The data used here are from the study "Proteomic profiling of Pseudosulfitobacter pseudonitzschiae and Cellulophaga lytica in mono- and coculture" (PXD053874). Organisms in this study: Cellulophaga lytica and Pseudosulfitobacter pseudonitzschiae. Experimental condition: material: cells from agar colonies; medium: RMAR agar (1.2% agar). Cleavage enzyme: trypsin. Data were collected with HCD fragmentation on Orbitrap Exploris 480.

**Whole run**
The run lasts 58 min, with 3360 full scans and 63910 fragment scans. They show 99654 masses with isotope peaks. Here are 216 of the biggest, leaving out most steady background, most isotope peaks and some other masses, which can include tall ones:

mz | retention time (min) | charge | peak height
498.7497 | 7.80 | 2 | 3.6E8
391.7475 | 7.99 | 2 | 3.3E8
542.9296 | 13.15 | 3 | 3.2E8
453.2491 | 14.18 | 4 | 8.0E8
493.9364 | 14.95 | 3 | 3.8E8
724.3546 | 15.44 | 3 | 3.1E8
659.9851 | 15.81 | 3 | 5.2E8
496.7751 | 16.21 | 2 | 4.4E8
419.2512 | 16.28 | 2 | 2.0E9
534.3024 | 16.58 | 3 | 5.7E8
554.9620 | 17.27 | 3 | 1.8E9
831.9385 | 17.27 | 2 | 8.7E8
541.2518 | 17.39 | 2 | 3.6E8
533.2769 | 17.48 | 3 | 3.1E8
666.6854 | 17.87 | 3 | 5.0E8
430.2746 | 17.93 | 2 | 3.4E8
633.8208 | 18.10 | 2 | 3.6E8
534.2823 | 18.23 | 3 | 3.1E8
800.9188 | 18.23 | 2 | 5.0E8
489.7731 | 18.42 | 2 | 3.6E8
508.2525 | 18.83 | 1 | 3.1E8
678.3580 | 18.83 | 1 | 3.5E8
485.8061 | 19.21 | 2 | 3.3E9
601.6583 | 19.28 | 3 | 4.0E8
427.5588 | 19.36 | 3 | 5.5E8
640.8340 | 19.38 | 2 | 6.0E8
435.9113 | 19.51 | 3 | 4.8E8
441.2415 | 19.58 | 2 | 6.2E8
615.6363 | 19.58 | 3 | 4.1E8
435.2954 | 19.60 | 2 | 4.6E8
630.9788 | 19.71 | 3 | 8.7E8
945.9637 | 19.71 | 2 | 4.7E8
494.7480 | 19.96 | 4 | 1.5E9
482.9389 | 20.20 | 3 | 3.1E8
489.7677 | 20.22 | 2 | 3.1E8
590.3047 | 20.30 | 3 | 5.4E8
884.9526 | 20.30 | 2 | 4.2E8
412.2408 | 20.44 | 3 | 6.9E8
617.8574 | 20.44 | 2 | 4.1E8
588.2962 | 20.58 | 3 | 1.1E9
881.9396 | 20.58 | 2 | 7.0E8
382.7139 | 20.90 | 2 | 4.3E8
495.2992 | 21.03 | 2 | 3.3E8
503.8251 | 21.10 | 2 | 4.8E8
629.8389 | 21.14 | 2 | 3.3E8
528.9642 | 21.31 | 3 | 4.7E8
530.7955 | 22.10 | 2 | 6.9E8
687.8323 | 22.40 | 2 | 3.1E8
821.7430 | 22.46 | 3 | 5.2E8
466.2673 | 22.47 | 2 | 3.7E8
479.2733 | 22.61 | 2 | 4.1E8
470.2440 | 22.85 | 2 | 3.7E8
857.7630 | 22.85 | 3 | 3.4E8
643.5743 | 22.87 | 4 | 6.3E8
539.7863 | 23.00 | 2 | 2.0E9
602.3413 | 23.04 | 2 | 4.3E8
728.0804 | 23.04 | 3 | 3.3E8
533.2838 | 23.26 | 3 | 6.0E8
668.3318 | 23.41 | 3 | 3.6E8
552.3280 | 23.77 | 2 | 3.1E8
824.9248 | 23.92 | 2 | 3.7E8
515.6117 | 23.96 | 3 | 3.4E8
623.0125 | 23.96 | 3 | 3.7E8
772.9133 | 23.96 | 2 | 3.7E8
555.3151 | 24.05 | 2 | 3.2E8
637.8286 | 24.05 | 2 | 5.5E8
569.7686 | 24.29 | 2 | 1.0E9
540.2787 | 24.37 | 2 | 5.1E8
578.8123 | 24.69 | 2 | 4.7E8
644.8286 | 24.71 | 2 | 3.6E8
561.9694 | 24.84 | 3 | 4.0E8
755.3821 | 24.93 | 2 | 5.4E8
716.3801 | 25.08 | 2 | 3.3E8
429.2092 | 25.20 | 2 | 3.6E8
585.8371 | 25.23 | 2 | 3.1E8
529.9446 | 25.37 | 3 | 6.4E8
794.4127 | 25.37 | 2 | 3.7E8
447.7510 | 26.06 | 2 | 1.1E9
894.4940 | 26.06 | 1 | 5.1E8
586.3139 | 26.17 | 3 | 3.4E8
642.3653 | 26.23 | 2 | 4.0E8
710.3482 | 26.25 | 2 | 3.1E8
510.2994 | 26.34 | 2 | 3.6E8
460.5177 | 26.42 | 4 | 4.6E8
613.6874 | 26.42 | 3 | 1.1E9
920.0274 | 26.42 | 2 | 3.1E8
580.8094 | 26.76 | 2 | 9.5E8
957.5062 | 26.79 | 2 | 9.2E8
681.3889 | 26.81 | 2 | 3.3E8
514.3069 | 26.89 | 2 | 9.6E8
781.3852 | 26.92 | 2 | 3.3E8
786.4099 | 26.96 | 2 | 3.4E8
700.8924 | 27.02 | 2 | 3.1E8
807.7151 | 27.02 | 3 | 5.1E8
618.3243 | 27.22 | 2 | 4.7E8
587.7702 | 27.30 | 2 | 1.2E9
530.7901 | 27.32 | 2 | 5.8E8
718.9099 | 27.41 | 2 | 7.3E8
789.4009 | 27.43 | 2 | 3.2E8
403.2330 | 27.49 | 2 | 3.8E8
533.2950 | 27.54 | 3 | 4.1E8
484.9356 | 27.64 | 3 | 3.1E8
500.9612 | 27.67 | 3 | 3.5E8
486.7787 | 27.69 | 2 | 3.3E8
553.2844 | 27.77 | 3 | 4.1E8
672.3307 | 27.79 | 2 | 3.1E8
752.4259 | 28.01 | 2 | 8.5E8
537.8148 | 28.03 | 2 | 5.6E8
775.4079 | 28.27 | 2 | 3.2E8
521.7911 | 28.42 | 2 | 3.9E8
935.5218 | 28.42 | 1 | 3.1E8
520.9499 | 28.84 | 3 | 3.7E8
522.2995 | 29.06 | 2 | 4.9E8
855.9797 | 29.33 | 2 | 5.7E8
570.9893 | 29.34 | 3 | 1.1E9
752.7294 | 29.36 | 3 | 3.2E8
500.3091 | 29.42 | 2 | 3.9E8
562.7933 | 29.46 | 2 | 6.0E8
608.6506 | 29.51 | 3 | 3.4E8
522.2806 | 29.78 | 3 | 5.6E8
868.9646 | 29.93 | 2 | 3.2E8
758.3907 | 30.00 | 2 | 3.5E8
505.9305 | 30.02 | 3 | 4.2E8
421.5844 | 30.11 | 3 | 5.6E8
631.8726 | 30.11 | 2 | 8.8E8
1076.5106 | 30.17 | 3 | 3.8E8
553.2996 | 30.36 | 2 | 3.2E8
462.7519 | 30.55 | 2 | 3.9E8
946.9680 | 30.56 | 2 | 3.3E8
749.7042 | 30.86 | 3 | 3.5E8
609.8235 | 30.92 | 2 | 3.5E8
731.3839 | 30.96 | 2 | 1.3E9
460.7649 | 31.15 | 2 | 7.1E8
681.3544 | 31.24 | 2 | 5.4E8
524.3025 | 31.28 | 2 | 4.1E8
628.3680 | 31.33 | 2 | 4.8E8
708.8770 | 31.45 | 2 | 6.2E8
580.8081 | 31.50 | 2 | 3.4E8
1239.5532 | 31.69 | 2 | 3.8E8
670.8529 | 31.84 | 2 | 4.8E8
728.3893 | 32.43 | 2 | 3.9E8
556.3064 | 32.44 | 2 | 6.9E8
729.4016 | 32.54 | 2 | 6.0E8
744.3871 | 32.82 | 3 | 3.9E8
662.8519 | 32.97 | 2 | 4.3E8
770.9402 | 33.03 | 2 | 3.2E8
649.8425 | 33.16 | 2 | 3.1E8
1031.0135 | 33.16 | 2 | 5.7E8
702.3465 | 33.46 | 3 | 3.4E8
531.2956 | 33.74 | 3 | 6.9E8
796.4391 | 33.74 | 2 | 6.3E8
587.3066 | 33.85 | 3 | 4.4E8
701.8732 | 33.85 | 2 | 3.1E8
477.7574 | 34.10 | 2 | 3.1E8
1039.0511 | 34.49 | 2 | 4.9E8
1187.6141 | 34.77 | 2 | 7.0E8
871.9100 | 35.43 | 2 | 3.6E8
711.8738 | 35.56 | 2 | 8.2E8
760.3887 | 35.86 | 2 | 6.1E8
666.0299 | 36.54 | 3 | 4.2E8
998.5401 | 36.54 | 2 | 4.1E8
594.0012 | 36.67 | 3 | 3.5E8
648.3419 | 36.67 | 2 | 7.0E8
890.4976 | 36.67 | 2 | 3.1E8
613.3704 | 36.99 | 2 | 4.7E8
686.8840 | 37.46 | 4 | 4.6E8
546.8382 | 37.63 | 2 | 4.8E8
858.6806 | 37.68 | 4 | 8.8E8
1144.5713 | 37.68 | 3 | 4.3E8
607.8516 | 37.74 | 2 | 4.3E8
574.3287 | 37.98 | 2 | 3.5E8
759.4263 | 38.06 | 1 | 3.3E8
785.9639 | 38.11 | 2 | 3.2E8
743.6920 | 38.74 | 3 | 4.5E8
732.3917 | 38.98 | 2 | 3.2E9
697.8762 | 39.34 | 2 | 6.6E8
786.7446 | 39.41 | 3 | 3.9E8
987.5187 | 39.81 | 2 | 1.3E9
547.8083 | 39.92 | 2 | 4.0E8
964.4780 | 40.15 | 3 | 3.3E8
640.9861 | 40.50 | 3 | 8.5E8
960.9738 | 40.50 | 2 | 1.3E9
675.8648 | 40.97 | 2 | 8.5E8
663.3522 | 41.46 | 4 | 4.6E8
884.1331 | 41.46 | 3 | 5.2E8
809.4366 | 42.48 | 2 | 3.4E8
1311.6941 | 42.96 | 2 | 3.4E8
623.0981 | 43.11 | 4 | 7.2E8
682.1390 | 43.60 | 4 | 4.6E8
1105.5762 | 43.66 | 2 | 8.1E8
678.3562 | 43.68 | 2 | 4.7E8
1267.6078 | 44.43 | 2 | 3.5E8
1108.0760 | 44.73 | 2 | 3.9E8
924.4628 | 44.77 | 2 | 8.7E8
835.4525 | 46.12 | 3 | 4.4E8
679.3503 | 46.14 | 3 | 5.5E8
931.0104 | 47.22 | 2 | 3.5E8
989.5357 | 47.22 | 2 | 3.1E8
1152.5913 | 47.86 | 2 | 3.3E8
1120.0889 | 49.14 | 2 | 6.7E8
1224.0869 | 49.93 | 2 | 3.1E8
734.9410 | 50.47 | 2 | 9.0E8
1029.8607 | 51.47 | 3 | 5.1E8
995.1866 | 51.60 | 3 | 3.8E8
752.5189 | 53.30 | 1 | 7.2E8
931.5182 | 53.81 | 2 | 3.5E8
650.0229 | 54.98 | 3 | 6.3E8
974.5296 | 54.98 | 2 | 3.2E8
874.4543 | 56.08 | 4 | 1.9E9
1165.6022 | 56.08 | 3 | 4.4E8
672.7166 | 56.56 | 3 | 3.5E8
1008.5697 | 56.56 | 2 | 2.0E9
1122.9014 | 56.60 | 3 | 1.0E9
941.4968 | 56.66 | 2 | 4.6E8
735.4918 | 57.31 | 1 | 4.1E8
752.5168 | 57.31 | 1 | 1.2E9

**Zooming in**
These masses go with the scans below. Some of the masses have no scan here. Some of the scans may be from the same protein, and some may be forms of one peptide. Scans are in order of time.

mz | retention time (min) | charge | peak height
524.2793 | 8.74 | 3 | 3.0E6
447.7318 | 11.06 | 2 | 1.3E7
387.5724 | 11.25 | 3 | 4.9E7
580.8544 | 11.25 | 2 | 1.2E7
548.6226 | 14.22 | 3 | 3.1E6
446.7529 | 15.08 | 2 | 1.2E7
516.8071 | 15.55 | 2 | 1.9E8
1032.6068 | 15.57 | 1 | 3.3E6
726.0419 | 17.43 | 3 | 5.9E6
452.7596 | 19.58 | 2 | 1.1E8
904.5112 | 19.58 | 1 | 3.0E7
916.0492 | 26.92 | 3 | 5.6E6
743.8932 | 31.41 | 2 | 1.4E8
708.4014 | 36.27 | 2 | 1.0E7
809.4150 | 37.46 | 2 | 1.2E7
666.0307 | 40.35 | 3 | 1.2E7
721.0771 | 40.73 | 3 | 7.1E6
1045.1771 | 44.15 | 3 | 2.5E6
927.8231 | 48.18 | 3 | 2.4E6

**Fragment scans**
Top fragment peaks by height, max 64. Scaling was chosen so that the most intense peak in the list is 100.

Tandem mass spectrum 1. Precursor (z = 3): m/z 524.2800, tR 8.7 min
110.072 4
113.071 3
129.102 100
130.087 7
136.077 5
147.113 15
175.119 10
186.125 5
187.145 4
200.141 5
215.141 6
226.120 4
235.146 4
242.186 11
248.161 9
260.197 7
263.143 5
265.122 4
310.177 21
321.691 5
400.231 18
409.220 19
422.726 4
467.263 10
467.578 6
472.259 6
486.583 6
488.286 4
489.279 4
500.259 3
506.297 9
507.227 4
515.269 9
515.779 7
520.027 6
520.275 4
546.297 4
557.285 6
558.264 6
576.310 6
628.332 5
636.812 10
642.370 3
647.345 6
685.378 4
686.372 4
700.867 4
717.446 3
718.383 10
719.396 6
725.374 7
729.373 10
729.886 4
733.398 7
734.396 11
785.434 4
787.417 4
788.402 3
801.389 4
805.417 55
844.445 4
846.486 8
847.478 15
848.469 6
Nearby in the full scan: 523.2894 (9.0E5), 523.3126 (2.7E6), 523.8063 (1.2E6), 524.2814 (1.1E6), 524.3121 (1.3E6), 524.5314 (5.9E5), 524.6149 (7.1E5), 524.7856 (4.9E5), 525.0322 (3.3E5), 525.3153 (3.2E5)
Sequences that fit:
#1 LGKDVDVSDNKPQR - 0.90
Protein: 4Fe-4S ferredoxin-type domain-containing protein (Celly_2604, F0R9S6)
Ions assigned: {"y3": 400.231, "y13++": 729.373, "y1": 175.119, "y11++": 636.812, "y13+++": 486.583, "y12+++": 467.578, "y8++": 472.259, "y5++": 321.691, "b6": 628.332, "y12++": 700.867, "y5": 642.370}

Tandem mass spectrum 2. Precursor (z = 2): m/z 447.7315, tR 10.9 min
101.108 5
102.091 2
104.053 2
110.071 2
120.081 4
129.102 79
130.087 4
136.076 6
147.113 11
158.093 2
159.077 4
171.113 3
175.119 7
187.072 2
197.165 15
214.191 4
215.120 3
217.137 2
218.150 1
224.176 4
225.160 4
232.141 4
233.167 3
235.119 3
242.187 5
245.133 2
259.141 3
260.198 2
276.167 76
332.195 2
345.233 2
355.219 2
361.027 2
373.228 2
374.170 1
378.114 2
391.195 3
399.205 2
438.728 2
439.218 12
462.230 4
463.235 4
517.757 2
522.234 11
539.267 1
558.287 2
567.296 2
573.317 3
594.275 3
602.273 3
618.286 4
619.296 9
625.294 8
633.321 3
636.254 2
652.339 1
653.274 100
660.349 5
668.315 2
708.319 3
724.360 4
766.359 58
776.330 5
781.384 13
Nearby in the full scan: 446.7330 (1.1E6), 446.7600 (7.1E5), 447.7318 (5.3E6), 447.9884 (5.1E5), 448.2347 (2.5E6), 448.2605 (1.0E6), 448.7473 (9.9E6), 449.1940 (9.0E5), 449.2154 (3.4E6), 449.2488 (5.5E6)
Sequences that fit:
#1 KIMMDTR - 0.99
Protein: 4Fe-4S ferredoxin-type domain-containing protein (Celly_2604, F0R9S6)
Ions assigned: {"y5": 653.274, "y2": 276.167, "y6": 766.359, "prec-NH3++": 439.218, "y4": 522.234, "b5": 619.296, "y1": 175.119, "b2": 242.187, "a1": 101.108, "b2-H2O": 224.176, "b2-NH3": 225.160, "a2": 214.191, "y3": 391.195, "y2-NH3": 259.141, "b5-NH3": 602.273, "y1-NH3": 158.093, "b3": 373.228, "internal-IM-CO": 217.137, "y5-NH3": 636.254, "internal-IM": 245.133, "internal-MMD": 378.114, "prec-H2O++": 438.728, "immonium M": 104.053, "a3": 345.233, "b3-H2O": 355.219, "y3-NH3": 374.170}

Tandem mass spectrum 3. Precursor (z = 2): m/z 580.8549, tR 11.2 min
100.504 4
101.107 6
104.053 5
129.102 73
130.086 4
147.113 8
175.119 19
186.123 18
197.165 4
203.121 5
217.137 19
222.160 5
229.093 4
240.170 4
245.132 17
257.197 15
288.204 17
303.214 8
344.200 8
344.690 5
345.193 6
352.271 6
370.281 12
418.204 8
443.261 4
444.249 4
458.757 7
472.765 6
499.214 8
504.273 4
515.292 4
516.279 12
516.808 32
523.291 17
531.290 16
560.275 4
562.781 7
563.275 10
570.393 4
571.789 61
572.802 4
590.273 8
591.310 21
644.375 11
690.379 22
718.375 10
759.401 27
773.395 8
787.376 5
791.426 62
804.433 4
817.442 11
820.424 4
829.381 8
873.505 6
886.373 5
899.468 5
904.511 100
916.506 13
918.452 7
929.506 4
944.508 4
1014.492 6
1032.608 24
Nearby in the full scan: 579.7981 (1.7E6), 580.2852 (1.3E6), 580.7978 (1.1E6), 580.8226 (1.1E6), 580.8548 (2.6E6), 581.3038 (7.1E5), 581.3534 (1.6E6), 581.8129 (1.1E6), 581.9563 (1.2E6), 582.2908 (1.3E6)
Sequences that fit:
#1 KKLTVSSELR - 0.99
Protein: Large ribosomal subunit protein bL34 (rpmH, F0RGH5)
Ions assigned: {"y8": 904.511, "y7": 791.426, "y9++": 516.808, "y9": 1032.608, "y6": 690.379, "y5": 591.310, "y1": 175.119, "y2": 288.204, "b2": 257.197, "b3": 370.281, "a1": 101.107, "b8": 873.505, "b3-H2O": 352.271, "b5": 570.393, "y8-NH3++": 444.249, "y4": 504.273, "b2-NH3": 240.170}

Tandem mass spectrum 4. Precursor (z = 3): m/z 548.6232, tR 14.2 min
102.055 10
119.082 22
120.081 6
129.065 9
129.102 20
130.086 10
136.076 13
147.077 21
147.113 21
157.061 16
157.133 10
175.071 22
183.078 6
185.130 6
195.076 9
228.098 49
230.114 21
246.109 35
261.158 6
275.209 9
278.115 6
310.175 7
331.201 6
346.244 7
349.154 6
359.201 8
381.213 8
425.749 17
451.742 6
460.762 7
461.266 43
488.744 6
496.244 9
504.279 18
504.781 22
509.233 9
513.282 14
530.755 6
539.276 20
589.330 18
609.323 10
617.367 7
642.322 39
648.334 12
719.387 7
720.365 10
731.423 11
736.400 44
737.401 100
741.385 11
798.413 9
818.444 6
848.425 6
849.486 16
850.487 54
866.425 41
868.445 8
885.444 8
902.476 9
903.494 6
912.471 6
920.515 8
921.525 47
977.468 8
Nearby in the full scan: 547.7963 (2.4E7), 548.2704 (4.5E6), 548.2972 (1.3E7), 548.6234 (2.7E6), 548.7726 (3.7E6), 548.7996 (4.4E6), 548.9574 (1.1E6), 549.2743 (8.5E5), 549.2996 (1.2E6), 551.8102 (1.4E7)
Sequences that fit:
#1 DRLQEVGNNIDKNK with an M+1 precursor - 0.99
Protein: 4Fe-4S ferredoxin-type domain-containing protein (Celly_2604, F0R9S6)
Ions assigned: {"b5": 642.322, "y1": 147.113, "y1-H2O": 129.102, "y4": 504.279, "b4": 513.282, "b6": 741.385, "y6": 731.423, "immonium E": 102.055, "y1-NH3": 130.086, "y8": 902.476, "b7": 798.413, "b4-NH3": 496.244, "y8-NH3": 885.444, "y5": 617.367, "y2": 261.158, "b8": 912.471, "y8++": 451.742}

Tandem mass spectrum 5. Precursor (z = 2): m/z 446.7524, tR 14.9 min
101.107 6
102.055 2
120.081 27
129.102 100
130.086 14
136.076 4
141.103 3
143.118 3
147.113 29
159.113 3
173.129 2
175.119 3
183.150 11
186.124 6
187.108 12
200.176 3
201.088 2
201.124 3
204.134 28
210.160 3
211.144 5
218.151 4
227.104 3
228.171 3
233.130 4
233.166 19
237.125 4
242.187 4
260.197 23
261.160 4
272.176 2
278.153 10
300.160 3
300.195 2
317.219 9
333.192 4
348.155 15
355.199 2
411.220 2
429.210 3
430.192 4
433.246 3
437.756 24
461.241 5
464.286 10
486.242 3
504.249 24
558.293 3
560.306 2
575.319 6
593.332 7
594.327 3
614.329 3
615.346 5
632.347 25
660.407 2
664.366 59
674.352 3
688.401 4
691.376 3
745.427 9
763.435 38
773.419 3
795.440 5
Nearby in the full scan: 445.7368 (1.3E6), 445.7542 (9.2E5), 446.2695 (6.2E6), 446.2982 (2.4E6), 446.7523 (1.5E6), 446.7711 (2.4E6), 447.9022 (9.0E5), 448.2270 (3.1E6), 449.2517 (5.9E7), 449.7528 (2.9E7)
Sequences that fit:
#1 FLKPEMK - 0.99
Protein: 4Fe-4S ferredoxin-type domain-containing protein (Celly_2604, F0R9S6)
Ions assigned: {"y1-H2O": 129.102, "y1": 147.113, "immonium F": 120.081, "y5": 632.347, "y4": 504.249, "a2": 233.166, "y1-NH3": 130.086, "y2": 278.153, "y6": 745.427, "immonium K": 101.107, "b5": 615.346, "b2": 261.160, "y5-H2O": 614.329, "y4-H2O": 486.242, "immonium E": 102.055, "internal-KPE": 355.199}

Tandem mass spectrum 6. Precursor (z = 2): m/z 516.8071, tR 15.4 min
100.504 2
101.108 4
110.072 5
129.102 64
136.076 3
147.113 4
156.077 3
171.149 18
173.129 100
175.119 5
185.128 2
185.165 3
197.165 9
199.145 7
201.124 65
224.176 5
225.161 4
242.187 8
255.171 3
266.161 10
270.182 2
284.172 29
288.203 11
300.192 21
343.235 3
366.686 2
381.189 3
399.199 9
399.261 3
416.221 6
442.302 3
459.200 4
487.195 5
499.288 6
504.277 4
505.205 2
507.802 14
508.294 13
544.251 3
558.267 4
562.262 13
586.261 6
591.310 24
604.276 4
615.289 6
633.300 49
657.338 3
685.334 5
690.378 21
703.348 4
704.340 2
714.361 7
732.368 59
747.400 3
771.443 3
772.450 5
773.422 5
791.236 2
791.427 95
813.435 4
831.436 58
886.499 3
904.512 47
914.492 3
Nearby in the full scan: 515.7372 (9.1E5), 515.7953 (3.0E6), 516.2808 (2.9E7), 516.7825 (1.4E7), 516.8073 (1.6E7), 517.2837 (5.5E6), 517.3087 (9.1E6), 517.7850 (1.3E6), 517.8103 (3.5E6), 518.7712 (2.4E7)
Against scan 3, the neutral mass is about 128.10 Da lighter. Shared peaks include that scan's y1, y2, y4, y5, y6, y7 and y8. Shifted by that mass: that scan's b3 to 242.187 (b2 here), b5 to 442.302 (b4 here).
Sequences that fit:
#1 KLTVSSELR - 0.99
Protein: Large ribosomal subunit protein bL34 (rpmH, F0RGH5)
Ions assigned: {"y7": 791.427, "y8": 904.512, "y5": 591.310, "y6": 690.378, "prec-H2O++": 507.802, "prec-NH3++": 508.294, "y2": 288.203, "b2": 242.187, "y7-H2O": 773.422, "b2-H2O": 224.176, "y1": 175.119, "y4": 504.277, "a1": 101.108, "b2-NH3": 225.161, "b3": 343.235, "b4": 442.302, "y8-H2O": 886.499}
Probable second peptide in the scan: SIVVAYDHK, charge 2, m/z 516.28; its peaks: y1 147.113, b2 201.124, y2 284.172, b3 300.192, y3 399.199, b4 399.261, y4 562.262, y5 633.300, y6 732.368, y7 831.436

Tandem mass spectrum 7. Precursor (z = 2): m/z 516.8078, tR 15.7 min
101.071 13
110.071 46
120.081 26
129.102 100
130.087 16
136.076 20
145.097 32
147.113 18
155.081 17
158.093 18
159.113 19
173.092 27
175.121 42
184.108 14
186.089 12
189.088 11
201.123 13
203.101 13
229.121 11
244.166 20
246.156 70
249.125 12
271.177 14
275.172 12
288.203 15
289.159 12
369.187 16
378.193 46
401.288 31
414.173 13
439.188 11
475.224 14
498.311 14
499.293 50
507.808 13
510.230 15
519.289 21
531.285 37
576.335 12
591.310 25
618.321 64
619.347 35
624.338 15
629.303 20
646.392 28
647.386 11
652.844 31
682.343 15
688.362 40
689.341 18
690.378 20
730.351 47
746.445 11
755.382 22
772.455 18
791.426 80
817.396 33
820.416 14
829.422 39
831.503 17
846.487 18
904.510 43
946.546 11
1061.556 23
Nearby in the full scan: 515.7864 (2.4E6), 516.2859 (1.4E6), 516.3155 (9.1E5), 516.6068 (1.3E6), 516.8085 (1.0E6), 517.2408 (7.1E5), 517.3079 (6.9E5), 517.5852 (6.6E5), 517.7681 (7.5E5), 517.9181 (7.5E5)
Same precursor as scan 6 and at about the same time. Recurring here: that scan's y1, y2, y5, y6, y7 and y8.
Sequences that fit:
#1 KLTVSSELR - 0.99
Protein: Large ribosomal subunit protein bL34 (rpmH, F0RGH5)
Ions assigned: {"y7": 791.426, "y8": 904.510, "y1": 175.121, "y5": 591.310, "y6": 690.378, "y1-NH3": 158.093, "y2": 288.203, "y2-NH3": 271.177}

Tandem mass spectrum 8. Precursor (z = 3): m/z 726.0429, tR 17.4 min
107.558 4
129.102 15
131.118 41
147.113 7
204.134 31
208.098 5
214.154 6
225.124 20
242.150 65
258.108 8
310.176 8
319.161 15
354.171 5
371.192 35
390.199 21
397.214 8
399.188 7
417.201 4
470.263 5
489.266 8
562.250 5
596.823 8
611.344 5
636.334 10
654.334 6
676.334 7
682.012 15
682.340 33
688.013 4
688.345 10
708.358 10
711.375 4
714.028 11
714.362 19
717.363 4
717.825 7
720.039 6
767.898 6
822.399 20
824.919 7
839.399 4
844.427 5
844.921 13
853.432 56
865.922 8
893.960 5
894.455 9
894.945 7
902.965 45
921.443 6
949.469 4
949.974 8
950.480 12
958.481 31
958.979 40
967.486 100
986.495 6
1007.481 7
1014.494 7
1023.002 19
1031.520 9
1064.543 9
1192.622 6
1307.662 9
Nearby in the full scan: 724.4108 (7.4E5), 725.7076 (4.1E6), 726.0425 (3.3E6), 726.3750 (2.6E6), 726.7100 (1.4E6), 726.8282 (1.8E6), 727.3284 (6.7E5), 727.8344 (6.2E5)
Sequences that fit:
#1 LQEVGNNIDKNKGEFVADGK with an M+1 precursor - 0.99
Protein: 4Fe-4S ferredoxin-type domain-containing protein (Celly_2604, F0R9S6)
Ions assigned: {"y18++": 967.486, "b2": 242.150, "y16++": 853.432, "y17++": 902.965, "y18-NH3++": 958.979, "b3": 371.192, "y2": 204.134, "y18-H2O++": 958.481, "y4": 390.199, "y8": 822.399, "b2-NH3": 225.124, "y19-NH3++": 1023.002, "y3": 319.161, "y1-H2O": 129.102, "y16-NH3++": 844.921, "y19+++ M+1": 688.345, "y6": 636.334, "y10": 1064.543, "y17-NH3++": 894.455, "y12": 1307.662, "y19++": 1031.520, "internal-QE": 258.108, "y5": 489.266, "y11++": 596.823, "y1": 147.113, "y15++": 824.919, "y12++": 654.334, "b18++": 986.495, "prec-NH3+++": 720.039, "y14++": 767.898, "a2": 214.154, "y11": 1192.622, "y16-H2O++": 844.427, "b4": 470.263, "y17-H2O++": 893.960, "b3-NH3": 354.171, "y19+++": 688.013}

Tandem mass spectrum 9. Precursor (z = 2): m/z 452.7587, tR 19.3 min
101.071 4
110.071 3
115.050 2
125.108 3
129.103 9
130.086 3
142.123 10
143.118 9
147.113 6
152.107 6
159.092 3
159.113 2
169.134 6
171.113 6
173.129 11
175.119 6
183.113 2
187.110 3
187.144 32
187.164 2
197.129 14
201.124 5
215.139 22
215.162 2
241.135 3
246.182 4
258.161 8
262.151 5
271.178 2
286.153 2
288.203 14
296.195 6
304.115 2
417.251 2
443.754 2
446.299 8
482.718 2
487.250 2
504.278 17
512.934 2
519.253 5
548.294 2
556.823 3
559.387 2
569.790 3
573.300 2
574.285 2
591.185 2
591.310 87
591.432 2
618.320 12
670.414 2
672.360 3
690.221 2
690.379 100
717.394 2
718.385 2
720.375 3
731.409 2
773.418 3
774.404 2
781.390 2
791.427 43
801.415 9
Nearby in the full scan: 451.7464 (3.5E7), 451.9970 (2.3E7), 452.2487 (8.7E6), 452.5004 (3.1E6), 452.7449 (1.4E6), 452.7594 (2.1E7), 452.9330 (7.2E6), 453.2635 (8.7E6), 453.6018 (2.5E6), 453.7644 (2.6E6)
Against scan 6, the neutral mass is about 128.10 Da lighter. The peaks in common include scan 6's y1, y2, y4, y5, y6 and y7. Moved by the same mass: that scan's b3 to 215.139 (b2 here).
Sequences that fit:
#1 LTVSSELR - 0.99
Protein: Large ribosomal subunit protein bL34 (rpmH, F0RGH5)
Ions assigned: {"y6": 690.379, "y5": 591.310, "y7": 791.427, "a2": 187.144, "b2": 215.139, "y4": 504.278, "b2-H2O": 197.129, "y2": 288.203, "internal-TV-CO": 173.129, "b3-H2O": 296.195, "y1": 175.119, "internal-TV": 201.124, "y7-H2O": 773.418, "internal-VS": 187.110, "y5-NH3": 574.285, "internal-VS-CO": 159.113, "y5-H2O": 573.300, "prec-H2O++": 443.754, "internal-TV-H2O": 183.113, "y7-NH3": 774.404, "y2-NH3": 271.178, "internal-SSE": 304.115, "y4-NH3": 487.250}

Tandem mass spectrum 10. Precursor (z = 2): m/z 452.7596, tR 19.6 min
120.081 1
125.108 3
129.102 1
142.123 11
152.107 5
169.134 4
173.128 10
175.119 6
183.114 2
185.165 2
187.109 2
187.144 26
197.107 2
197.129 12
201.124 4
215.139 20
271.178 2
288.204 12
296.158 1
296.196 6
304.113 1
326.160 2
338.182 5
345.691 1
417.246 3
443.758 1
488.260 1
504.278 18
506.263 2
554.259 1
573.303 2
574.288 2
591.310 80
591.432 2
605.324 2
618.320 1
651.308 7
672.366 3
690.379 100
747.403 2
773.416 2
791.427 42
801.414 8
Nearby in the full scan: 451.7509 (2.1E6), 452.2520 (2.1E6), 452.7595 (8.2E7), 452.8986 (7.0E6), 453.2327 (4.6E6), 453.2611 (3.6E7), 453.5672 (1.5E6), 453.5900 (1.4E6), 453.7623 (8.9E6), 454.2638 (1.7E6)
Same precursor as scan 9 and at about the same time. Recurring here: scan 9's b2, y1, y2, y4, y5, y6 and y7.
Sequences that fit:
#1 LTVSSELR - 0.99
Protein: Large ribosomal subunit protein bL34 (rpmH, F0RGH5)
Ions assigned: {"y6": 690.379, "y5": 591.310, "y7": 791.427, "a2": 187.144, "b2": 215.139, "y4": 504.278, "b2-H2O": 197.129, "y2": 288.204, "internal-TV-CO": 173.128, "b3-H2O": 296.196, "y1": 175.119, "internal-TV": 201.124, "y3": 417.246, "y6-H2O": 672.366, "y7-H2O": 773.416, "internal-VS": 187.109, "y5-NH3": 574.288, "y5-H2O": 573.303, "y2-NH3": 271.178, "internal-TV-H2O": 183.114, "prec-H2O++": 443.758, "y6++": 345.691, "y5++": 296.158, "internal-SSE": 304.113}

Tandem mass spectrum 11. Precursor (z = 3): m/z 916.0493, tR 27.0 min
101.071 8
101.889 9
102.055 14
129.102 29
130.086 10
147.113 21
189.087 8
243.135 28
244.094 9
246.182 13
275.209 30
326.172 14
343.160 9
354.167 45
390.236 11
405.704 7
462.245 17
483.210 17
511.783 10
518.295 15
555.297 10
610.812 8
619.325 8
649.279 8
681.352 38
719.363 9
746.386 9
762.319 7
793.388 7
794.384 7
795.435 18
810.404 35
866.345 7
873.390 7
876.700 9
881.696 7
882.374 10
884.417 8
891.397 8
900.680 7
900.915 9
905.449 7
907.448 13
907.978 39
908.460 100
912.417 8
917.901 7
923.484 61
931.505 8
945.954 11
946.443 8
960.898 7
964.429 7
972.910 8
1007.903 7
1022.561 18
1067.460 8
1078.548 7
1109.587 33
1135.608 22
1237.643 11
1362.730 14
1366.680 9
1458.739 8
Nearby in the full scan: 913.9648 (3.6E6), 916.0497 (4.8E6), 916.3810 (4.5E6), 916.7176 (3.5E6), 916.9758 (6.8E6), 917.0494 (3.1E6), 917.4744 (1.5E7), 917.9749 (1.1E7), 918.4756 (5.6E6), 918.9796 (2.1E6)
Sequences that fit: no reliable match

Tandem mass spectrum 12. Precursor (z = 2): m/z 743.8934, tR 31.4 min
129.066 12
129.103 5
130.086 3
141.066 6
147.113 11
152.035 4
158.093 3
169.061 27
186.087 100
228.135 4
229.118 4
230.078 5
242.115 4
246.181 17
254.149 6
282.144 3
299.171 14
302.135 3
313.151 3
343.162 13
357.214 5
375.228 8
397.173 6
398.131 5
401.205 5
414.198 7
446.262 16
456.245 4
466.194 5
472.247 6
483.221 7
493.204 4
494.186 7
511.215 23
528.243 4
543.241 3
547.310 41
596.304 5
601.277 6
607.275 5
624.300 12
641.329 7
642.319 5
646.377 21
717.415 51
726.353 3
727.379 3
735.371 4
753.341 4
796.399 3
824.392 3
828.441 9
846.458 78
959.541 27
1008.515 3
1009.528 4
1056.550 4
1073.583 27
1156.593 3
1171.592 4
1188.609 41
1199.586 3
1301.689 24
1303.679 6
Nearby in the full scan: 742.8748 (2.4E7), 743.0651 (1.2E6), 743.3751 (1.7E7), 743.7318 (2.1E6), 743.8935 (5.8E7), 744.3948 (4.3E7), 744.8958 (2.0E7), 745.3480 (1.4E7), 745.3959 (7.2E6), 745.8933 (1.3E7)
Sequences that fit:
#1 GQLDNLEAVTAEVK - 0.99
Protein: 4Fe-4S ferredoxin-type domain-containing protein (Celly_2604, F0R9S6)
Ions assigned: {"b2": 186.087, "y8": 846.458, "y7": 717.415, "y11": 1188.609, "y5": 547.310, "b2-NH3": 169.061, "y10": 1073.583, "y9": 959.541, "y12": 1301.689, "b5-NH3": 511.215, "y6": 646.377, "y2": 246.181, "y4": 446.262, "b3": 299.171, "internal-LDN": 343.162, "b6-NH3": 624.300, "y1": 147.113, "y8-H2O": 828.441, "y3": 375.228, "b4": 414.198, "b6": 641.329, "b4-NH3": 397.173, "internal-EAVT": 401.205, "y3-H2O": 357.214, "internal-DN": 230.078, "y1-H2O": 129.103, "b7-NH3": 753.341, "prec-NH3++": 735.371, "b5": 528.243, "y11-NH3": 1171.592, "y10-NH3": 1056.550, "internal-LD": 229.118, "internal-LDNL": 456.245, "internal-NL": 228.135, "internal-TAE": 302.135, "a2": 158.093, "y1-NH3": 130.086, "b3-NH3": 282.144}

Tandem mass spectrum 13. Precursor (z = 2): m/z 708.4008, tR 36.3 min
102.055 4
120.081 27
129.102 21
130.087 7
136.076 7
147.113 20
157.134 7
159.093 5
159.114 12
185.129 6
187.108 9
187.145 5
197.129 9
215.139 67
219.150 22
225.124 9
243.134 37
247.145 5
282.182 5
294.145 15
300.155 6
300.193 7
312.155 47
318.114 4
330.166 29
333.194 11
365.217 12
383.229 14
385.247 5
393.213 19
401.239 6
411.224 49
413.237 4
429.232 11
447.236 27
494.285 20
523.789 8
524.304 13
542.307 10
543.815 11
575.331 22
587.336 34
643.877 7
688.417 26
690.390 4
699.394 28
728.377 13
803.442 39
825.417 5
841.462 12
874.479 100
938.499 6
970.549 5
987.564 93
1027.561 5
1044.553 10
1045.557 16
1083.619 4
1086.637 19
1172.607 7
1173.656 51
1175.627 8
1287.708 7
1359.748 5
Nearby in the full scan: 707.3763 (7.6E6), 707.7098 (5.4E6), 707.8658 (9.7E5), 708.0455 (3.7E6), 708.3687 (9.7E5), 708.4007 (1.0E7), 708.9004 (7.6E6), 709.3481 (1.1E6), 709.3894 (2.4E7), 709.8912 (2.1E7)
Sequences that fit:
#1 ELSVLADIKNWK - 0.99
Protein: Membrane or secreted protein (Celly_1886, F0RCL2)
Ions assigned: {"y7": 874.479, "y8": 987.564, "a2": 215.139, "y10": 1173.656, "b4-H2O": 411.224, "b3-H2O": 312.155, "y6": 803.442, "b2": 243.134, "y10++": 587.336, "b3": 330.166, "prec-H2O++": 699.394, "y3": 447.236, "y5": 688.417, "y4": 575.331, "y1-H2O": 129.102, "y8++": 494.285, "y1": 147.113, "y9": 1086.637, "b5-H2O": 524.304, "b7": 728.377, "internal-SV-CO": 159.114, "b8": 841.462, "y9++": 543.815, "y2": 333.194, "b4": 429.232, "b10++": 542.307, "b2-H2O": 225.124, "internal-SV": 187.108, "y1-NH3": 130.087, "internal-LA-CO": 157.134, "internal-LSV": 300.193, "y11++": 643.877, "internal-LAD": 300.155, "a4": 401.239, "internal-LA": 185.129, "immonium W": 159.093, "internal-LSV-H2O": 282.182, "internal-LADI": 413.237, "a1": 102.055}

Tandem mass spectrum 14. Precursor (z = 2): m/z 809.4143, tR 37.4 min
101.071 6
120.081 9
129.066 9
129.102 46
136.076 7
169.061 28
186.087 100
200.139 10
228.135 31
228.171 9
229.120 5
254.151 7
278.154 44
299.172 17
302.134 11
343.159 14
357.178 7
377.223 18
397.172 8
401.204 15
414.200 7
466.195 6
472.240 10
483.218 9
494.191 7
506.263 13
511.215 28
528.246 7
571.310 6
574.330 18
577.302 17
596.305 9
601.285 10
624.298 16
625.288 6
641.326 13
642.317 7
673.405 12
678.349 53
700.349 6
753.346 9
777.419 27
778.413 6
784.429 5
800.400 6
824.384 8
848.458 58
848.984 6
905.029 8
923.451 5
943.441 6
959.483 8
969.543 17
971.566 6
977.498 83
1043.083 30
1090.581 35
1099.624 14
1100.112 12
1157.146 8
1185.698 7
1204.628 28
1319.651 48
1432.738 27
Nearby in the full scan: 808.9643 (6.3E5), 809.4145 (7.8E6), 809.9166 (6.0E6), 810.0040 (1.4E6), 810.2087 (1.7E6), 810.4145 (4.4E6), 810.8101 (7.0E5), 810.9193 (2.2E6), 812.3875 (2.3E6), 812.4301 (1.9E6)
Compared with scan 12, this peptide measures about 131.04 Da heavier. Shared peaks include scan 12's b2, b3, b4, b5 and b6. Shifted by that mass: scan 12's y1 to 278.154 (y2 here), y2 to 377.223 (y3 here), y3 to 506.263 (y4 here), y4 to 577.302 (y5 here), y5 to 678.349 (y6 here).
Sequences that fit:
#1 GQLDNLEAVTAEVKM - 0.99
Protein: 4Fe-4S ferredoxin-type domain-containing protein (Celly_2604, F0R9S6)
Ions assigned: {"b2": 186.087, "y9": 977.498, "y8": 848.458, "y6": 678.349, "y12": 1319.651, "y2": 278.154, "y10": 1090.581, "internal-NL": 228.135, "b5-NH3": 511.215, "b2-NH3": 169.061, "y11": 1204.628, "y13": 1432.738, "y7": 777.419, "y3": 377.223, "y5": 577.302, "b3": 299.172, "b6-NH3": 624.298, "internal-EAVT": 401.204, "internal-LDN": 343.159, "b6": 641.326, "y4": 506.263, "internal-TAE": 302.134, "internal-NL-CO": 200.139, "internal-VK": 228.171, "b7-NH3": 753.346, "y9-H2O": 959.483, "b8-NH3": 824.384, "b4-NH3": 397.172, "b4": 414.200, "internal-QLD": 357.178, "b5": 528.246, "immonium Q": 101.071, "prec-H2O++": 800.400, "internal-LD": 229.120, "b9-NH3": 923.451}

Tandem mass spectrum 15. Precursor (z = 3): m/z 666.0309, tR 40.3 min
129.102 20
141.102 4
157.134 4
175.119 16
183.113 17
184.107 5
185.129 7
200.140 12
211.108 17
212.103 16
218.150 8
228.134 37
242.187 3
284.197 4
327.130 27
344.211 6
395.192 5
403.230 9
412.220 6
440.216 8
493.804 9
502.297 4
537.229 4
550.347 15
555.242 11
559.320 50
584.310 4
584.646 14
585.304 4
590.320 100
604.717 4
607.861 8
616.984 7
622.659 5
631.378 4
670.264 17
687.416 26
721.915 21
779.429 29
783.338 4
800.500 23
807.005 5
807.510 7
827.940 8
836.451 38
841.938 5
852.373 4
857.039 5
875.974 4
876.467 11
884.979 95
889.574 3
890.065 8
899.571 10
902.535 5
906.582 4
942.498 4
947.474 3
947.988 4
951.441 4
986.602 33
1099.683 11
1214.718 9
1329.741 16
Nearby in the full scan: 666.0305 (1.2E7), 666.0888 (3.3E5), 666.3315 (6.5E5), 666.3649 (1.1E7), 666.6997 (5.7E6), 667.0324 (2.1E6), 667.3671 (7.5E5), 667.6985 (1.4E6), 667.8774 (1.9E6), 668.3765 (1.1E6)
Sequences that fit: unknown

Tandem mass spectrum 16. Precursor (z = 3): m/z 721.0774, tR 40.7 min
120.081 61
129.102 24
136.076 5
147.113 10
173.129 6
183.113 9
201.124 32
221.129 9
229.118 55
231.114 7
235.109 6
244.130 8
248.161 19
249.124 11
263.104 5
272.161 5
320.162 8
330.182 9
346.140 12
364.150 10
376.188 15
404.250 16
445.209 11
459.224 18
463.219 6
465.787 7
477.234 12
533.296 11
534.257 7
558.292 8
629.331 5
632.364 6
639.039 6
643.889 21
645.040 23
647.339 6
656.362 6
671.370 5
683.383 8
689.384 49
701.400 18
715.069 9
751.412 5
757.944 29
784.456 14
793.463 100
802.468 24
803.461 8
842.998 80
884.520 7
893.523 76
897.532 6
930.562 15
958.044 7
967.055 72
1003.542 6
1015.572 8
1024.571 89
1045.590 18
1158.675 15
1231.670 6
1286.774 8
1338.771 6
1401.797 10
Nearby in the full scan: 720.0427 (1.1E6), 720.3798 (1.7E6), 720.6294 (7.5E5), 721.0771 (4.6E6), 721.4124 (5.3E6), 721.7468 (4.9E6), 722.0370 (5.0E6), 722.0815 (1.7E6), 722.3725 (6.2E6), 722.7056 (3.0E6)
Sequences that fit: unknown

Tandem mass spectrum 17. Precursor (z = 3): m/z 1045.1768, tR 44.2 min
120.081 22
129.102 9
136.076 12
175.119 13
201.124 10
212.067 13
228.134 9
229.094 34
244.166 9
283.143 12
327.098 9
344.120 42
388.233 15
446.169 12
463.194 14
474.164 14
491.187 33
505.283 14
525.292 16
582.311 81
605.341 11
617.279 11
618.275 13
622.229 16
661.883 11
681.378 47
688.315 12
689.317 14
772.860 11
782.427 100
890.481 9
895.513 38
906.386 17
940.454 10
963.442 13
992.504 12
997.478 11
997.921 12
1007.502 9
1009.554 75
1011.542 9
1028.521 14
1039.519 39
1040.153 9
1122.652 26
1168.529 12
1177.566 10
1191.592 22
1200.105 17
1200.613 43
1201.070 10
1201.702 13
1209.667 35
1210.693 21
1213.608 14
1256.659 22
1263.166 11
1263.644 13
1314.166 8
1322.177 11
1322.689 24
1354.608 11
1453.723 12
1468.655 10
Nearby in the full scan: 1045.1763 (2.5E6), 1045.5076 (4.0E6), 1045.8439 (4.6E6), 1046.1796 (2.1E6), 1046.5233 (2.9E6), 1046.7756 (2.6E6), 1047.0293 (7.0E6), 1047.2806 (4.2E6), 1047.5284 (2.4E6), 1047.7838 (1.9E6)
Sequences that fit: not identified

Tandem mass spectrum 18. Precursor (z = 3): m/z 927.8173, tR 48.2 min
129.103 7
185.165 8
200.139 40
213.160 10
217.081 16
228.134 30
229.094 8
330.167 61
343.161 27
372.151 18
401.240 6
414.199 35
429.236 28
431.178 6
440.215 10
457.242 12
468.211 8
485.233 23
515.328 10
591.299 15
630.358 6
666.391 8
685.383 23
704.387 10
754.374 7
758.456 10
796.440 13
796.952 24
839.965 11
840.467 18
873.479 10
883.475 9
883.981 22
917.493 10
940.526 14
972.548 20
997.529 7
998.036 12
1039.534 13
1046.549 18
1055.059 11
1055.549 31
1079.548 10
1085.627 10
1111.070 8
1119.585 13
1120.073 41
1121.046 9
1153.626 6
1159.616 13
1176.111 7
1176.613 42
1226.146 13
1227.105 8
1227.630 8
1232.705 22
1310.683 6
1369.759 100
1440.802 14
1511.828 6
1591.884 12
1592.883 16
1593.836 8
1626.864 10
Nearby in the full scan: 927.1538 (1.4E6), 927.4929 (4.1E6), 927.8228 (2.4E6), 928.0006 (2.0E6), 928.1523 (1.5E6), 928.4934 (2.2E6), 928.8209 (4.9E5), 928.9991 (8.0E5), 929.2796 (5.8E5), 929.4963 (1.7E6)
Sequences that fit:
#1 TDIVLEDDLSSPYVFIVDKDLNLR with an M+2 precursor - 0.90
Protein: Membrane or secreted protein (Celly_1886, F0RCL2)
Ions assigned: {"b3": 330.167, "y20++ M+1": 1176.613, "b4": 429.236, "internal-DLN": 343.161, "y15++ M+1": 883.981, "y10": 1232.705, "y8": 972.548, "y18-NH3++": 1046.549, "y14++ M+1": 840.467, "b2": 217.081, "y13 M+1": 1592.883, "y19++": 1119.585, "y13++": 796.440, "y13": 1591.884, "y17++ M+1": 998.036, "y14++": 839.965, "y18++": 1055.059, "y4": 515.328, "y7": 873.479, "y9": 1085.627, "y6": 758.456, "y15++": 883.475, "y11++": 666.391, "y19-NH3++": 1111.070, "y20++": 1176.111, "y17++": 997.529, "a4": 401.240, "internal-DDLS": 431.178, "y5": 630.358}

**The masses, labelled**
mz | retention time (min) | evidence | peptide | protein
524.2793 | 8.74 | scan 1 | LGKDVDVSDNKPQR | 4Fe-4S ferredoxin-type domain-containing protein (F0R9S6)
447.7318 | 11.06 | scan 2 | KIMMDTR | 4Fe-4S ferredoxin-type domain-containing protein (F0R9S6)
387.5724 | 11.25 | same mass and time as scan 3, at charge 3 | KKLTVSSELR | rpmH
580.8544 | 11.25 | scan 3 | KKLTVSSELR | rpmH
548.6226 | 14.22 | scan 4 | DRLQEVGNNIDKNK with an M+1 precursor | 4Fe-4S ferredoxin-type domain-containing protein (F0R9S6)
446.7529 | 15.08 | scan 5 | FLKPEMK | 4Fe-4S ferredoxin-type domain-containing protein (F0R9S6)
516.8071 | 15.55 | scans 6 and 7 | KLTVSSELR | rpmH
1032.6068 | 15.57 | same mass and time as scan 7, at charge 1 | KLTVSSELR | rpmH
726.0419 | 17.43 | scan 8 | LQEVGNNIDKNKGEFVADGK with an M+1 precursor | 4Fe-4S ferredoxin-type domain-containing protein (F0R9S6)
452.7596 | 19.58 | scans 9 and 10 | LTVSSELR | rpmH
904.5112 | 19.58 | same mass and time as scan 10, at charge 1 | LTVSSELR | rpmH
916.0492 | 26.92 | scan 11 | unknown | -
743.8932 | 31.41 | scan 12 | GQLDNLEAVTAEVK | 4Fe-4S ferredoxin-type domain-containing protein (F0R9S6)
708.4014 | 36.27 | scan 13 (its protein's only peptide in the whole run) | ELSVLADIKNWK | Membrane or secreted protein (F0RCL2) (rests on one peptide)
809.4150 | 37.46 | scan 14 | GQLDNLEAVTAEVKM | 4Fe-4S ferredoxin-type domain-containing protein (F0R9S6)
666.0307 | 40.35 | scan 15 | unknown | -
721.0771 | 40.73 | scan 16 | unknown | -
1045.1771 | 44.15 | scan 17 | unknown | -
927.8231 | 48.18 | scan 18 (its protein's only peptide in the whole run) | TDIVLEDDLSSPYVFIVDKDLNLR with an M+2 precursor | Membrane or secreted protein (F0RCL2) (rests on one peptide)

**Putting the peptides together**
- Scans 1, 2, 4, 5, 8, 12 and 14: 7 peptides of 4Fe-4S ferredoxin-type domain-containing protein (Celly_2604, F0R9S6). These scans cover residues 33-46, 139-145, 254-268 and 335-363 of its 444 residues.
- Scans 3, 6, 7, 9 and 10: 3 peptides of Large ribosomal subunit protein bL34 (rpmH, F0RGH5). These scans cover residues 41-50 of its 53 residues.
- Scans 13 and 18: 2 peptides of Membrane or secreted protein (Celly_1886, F0RCL2). These scans cover residues 108-119 and 137-160 of its 209 residues.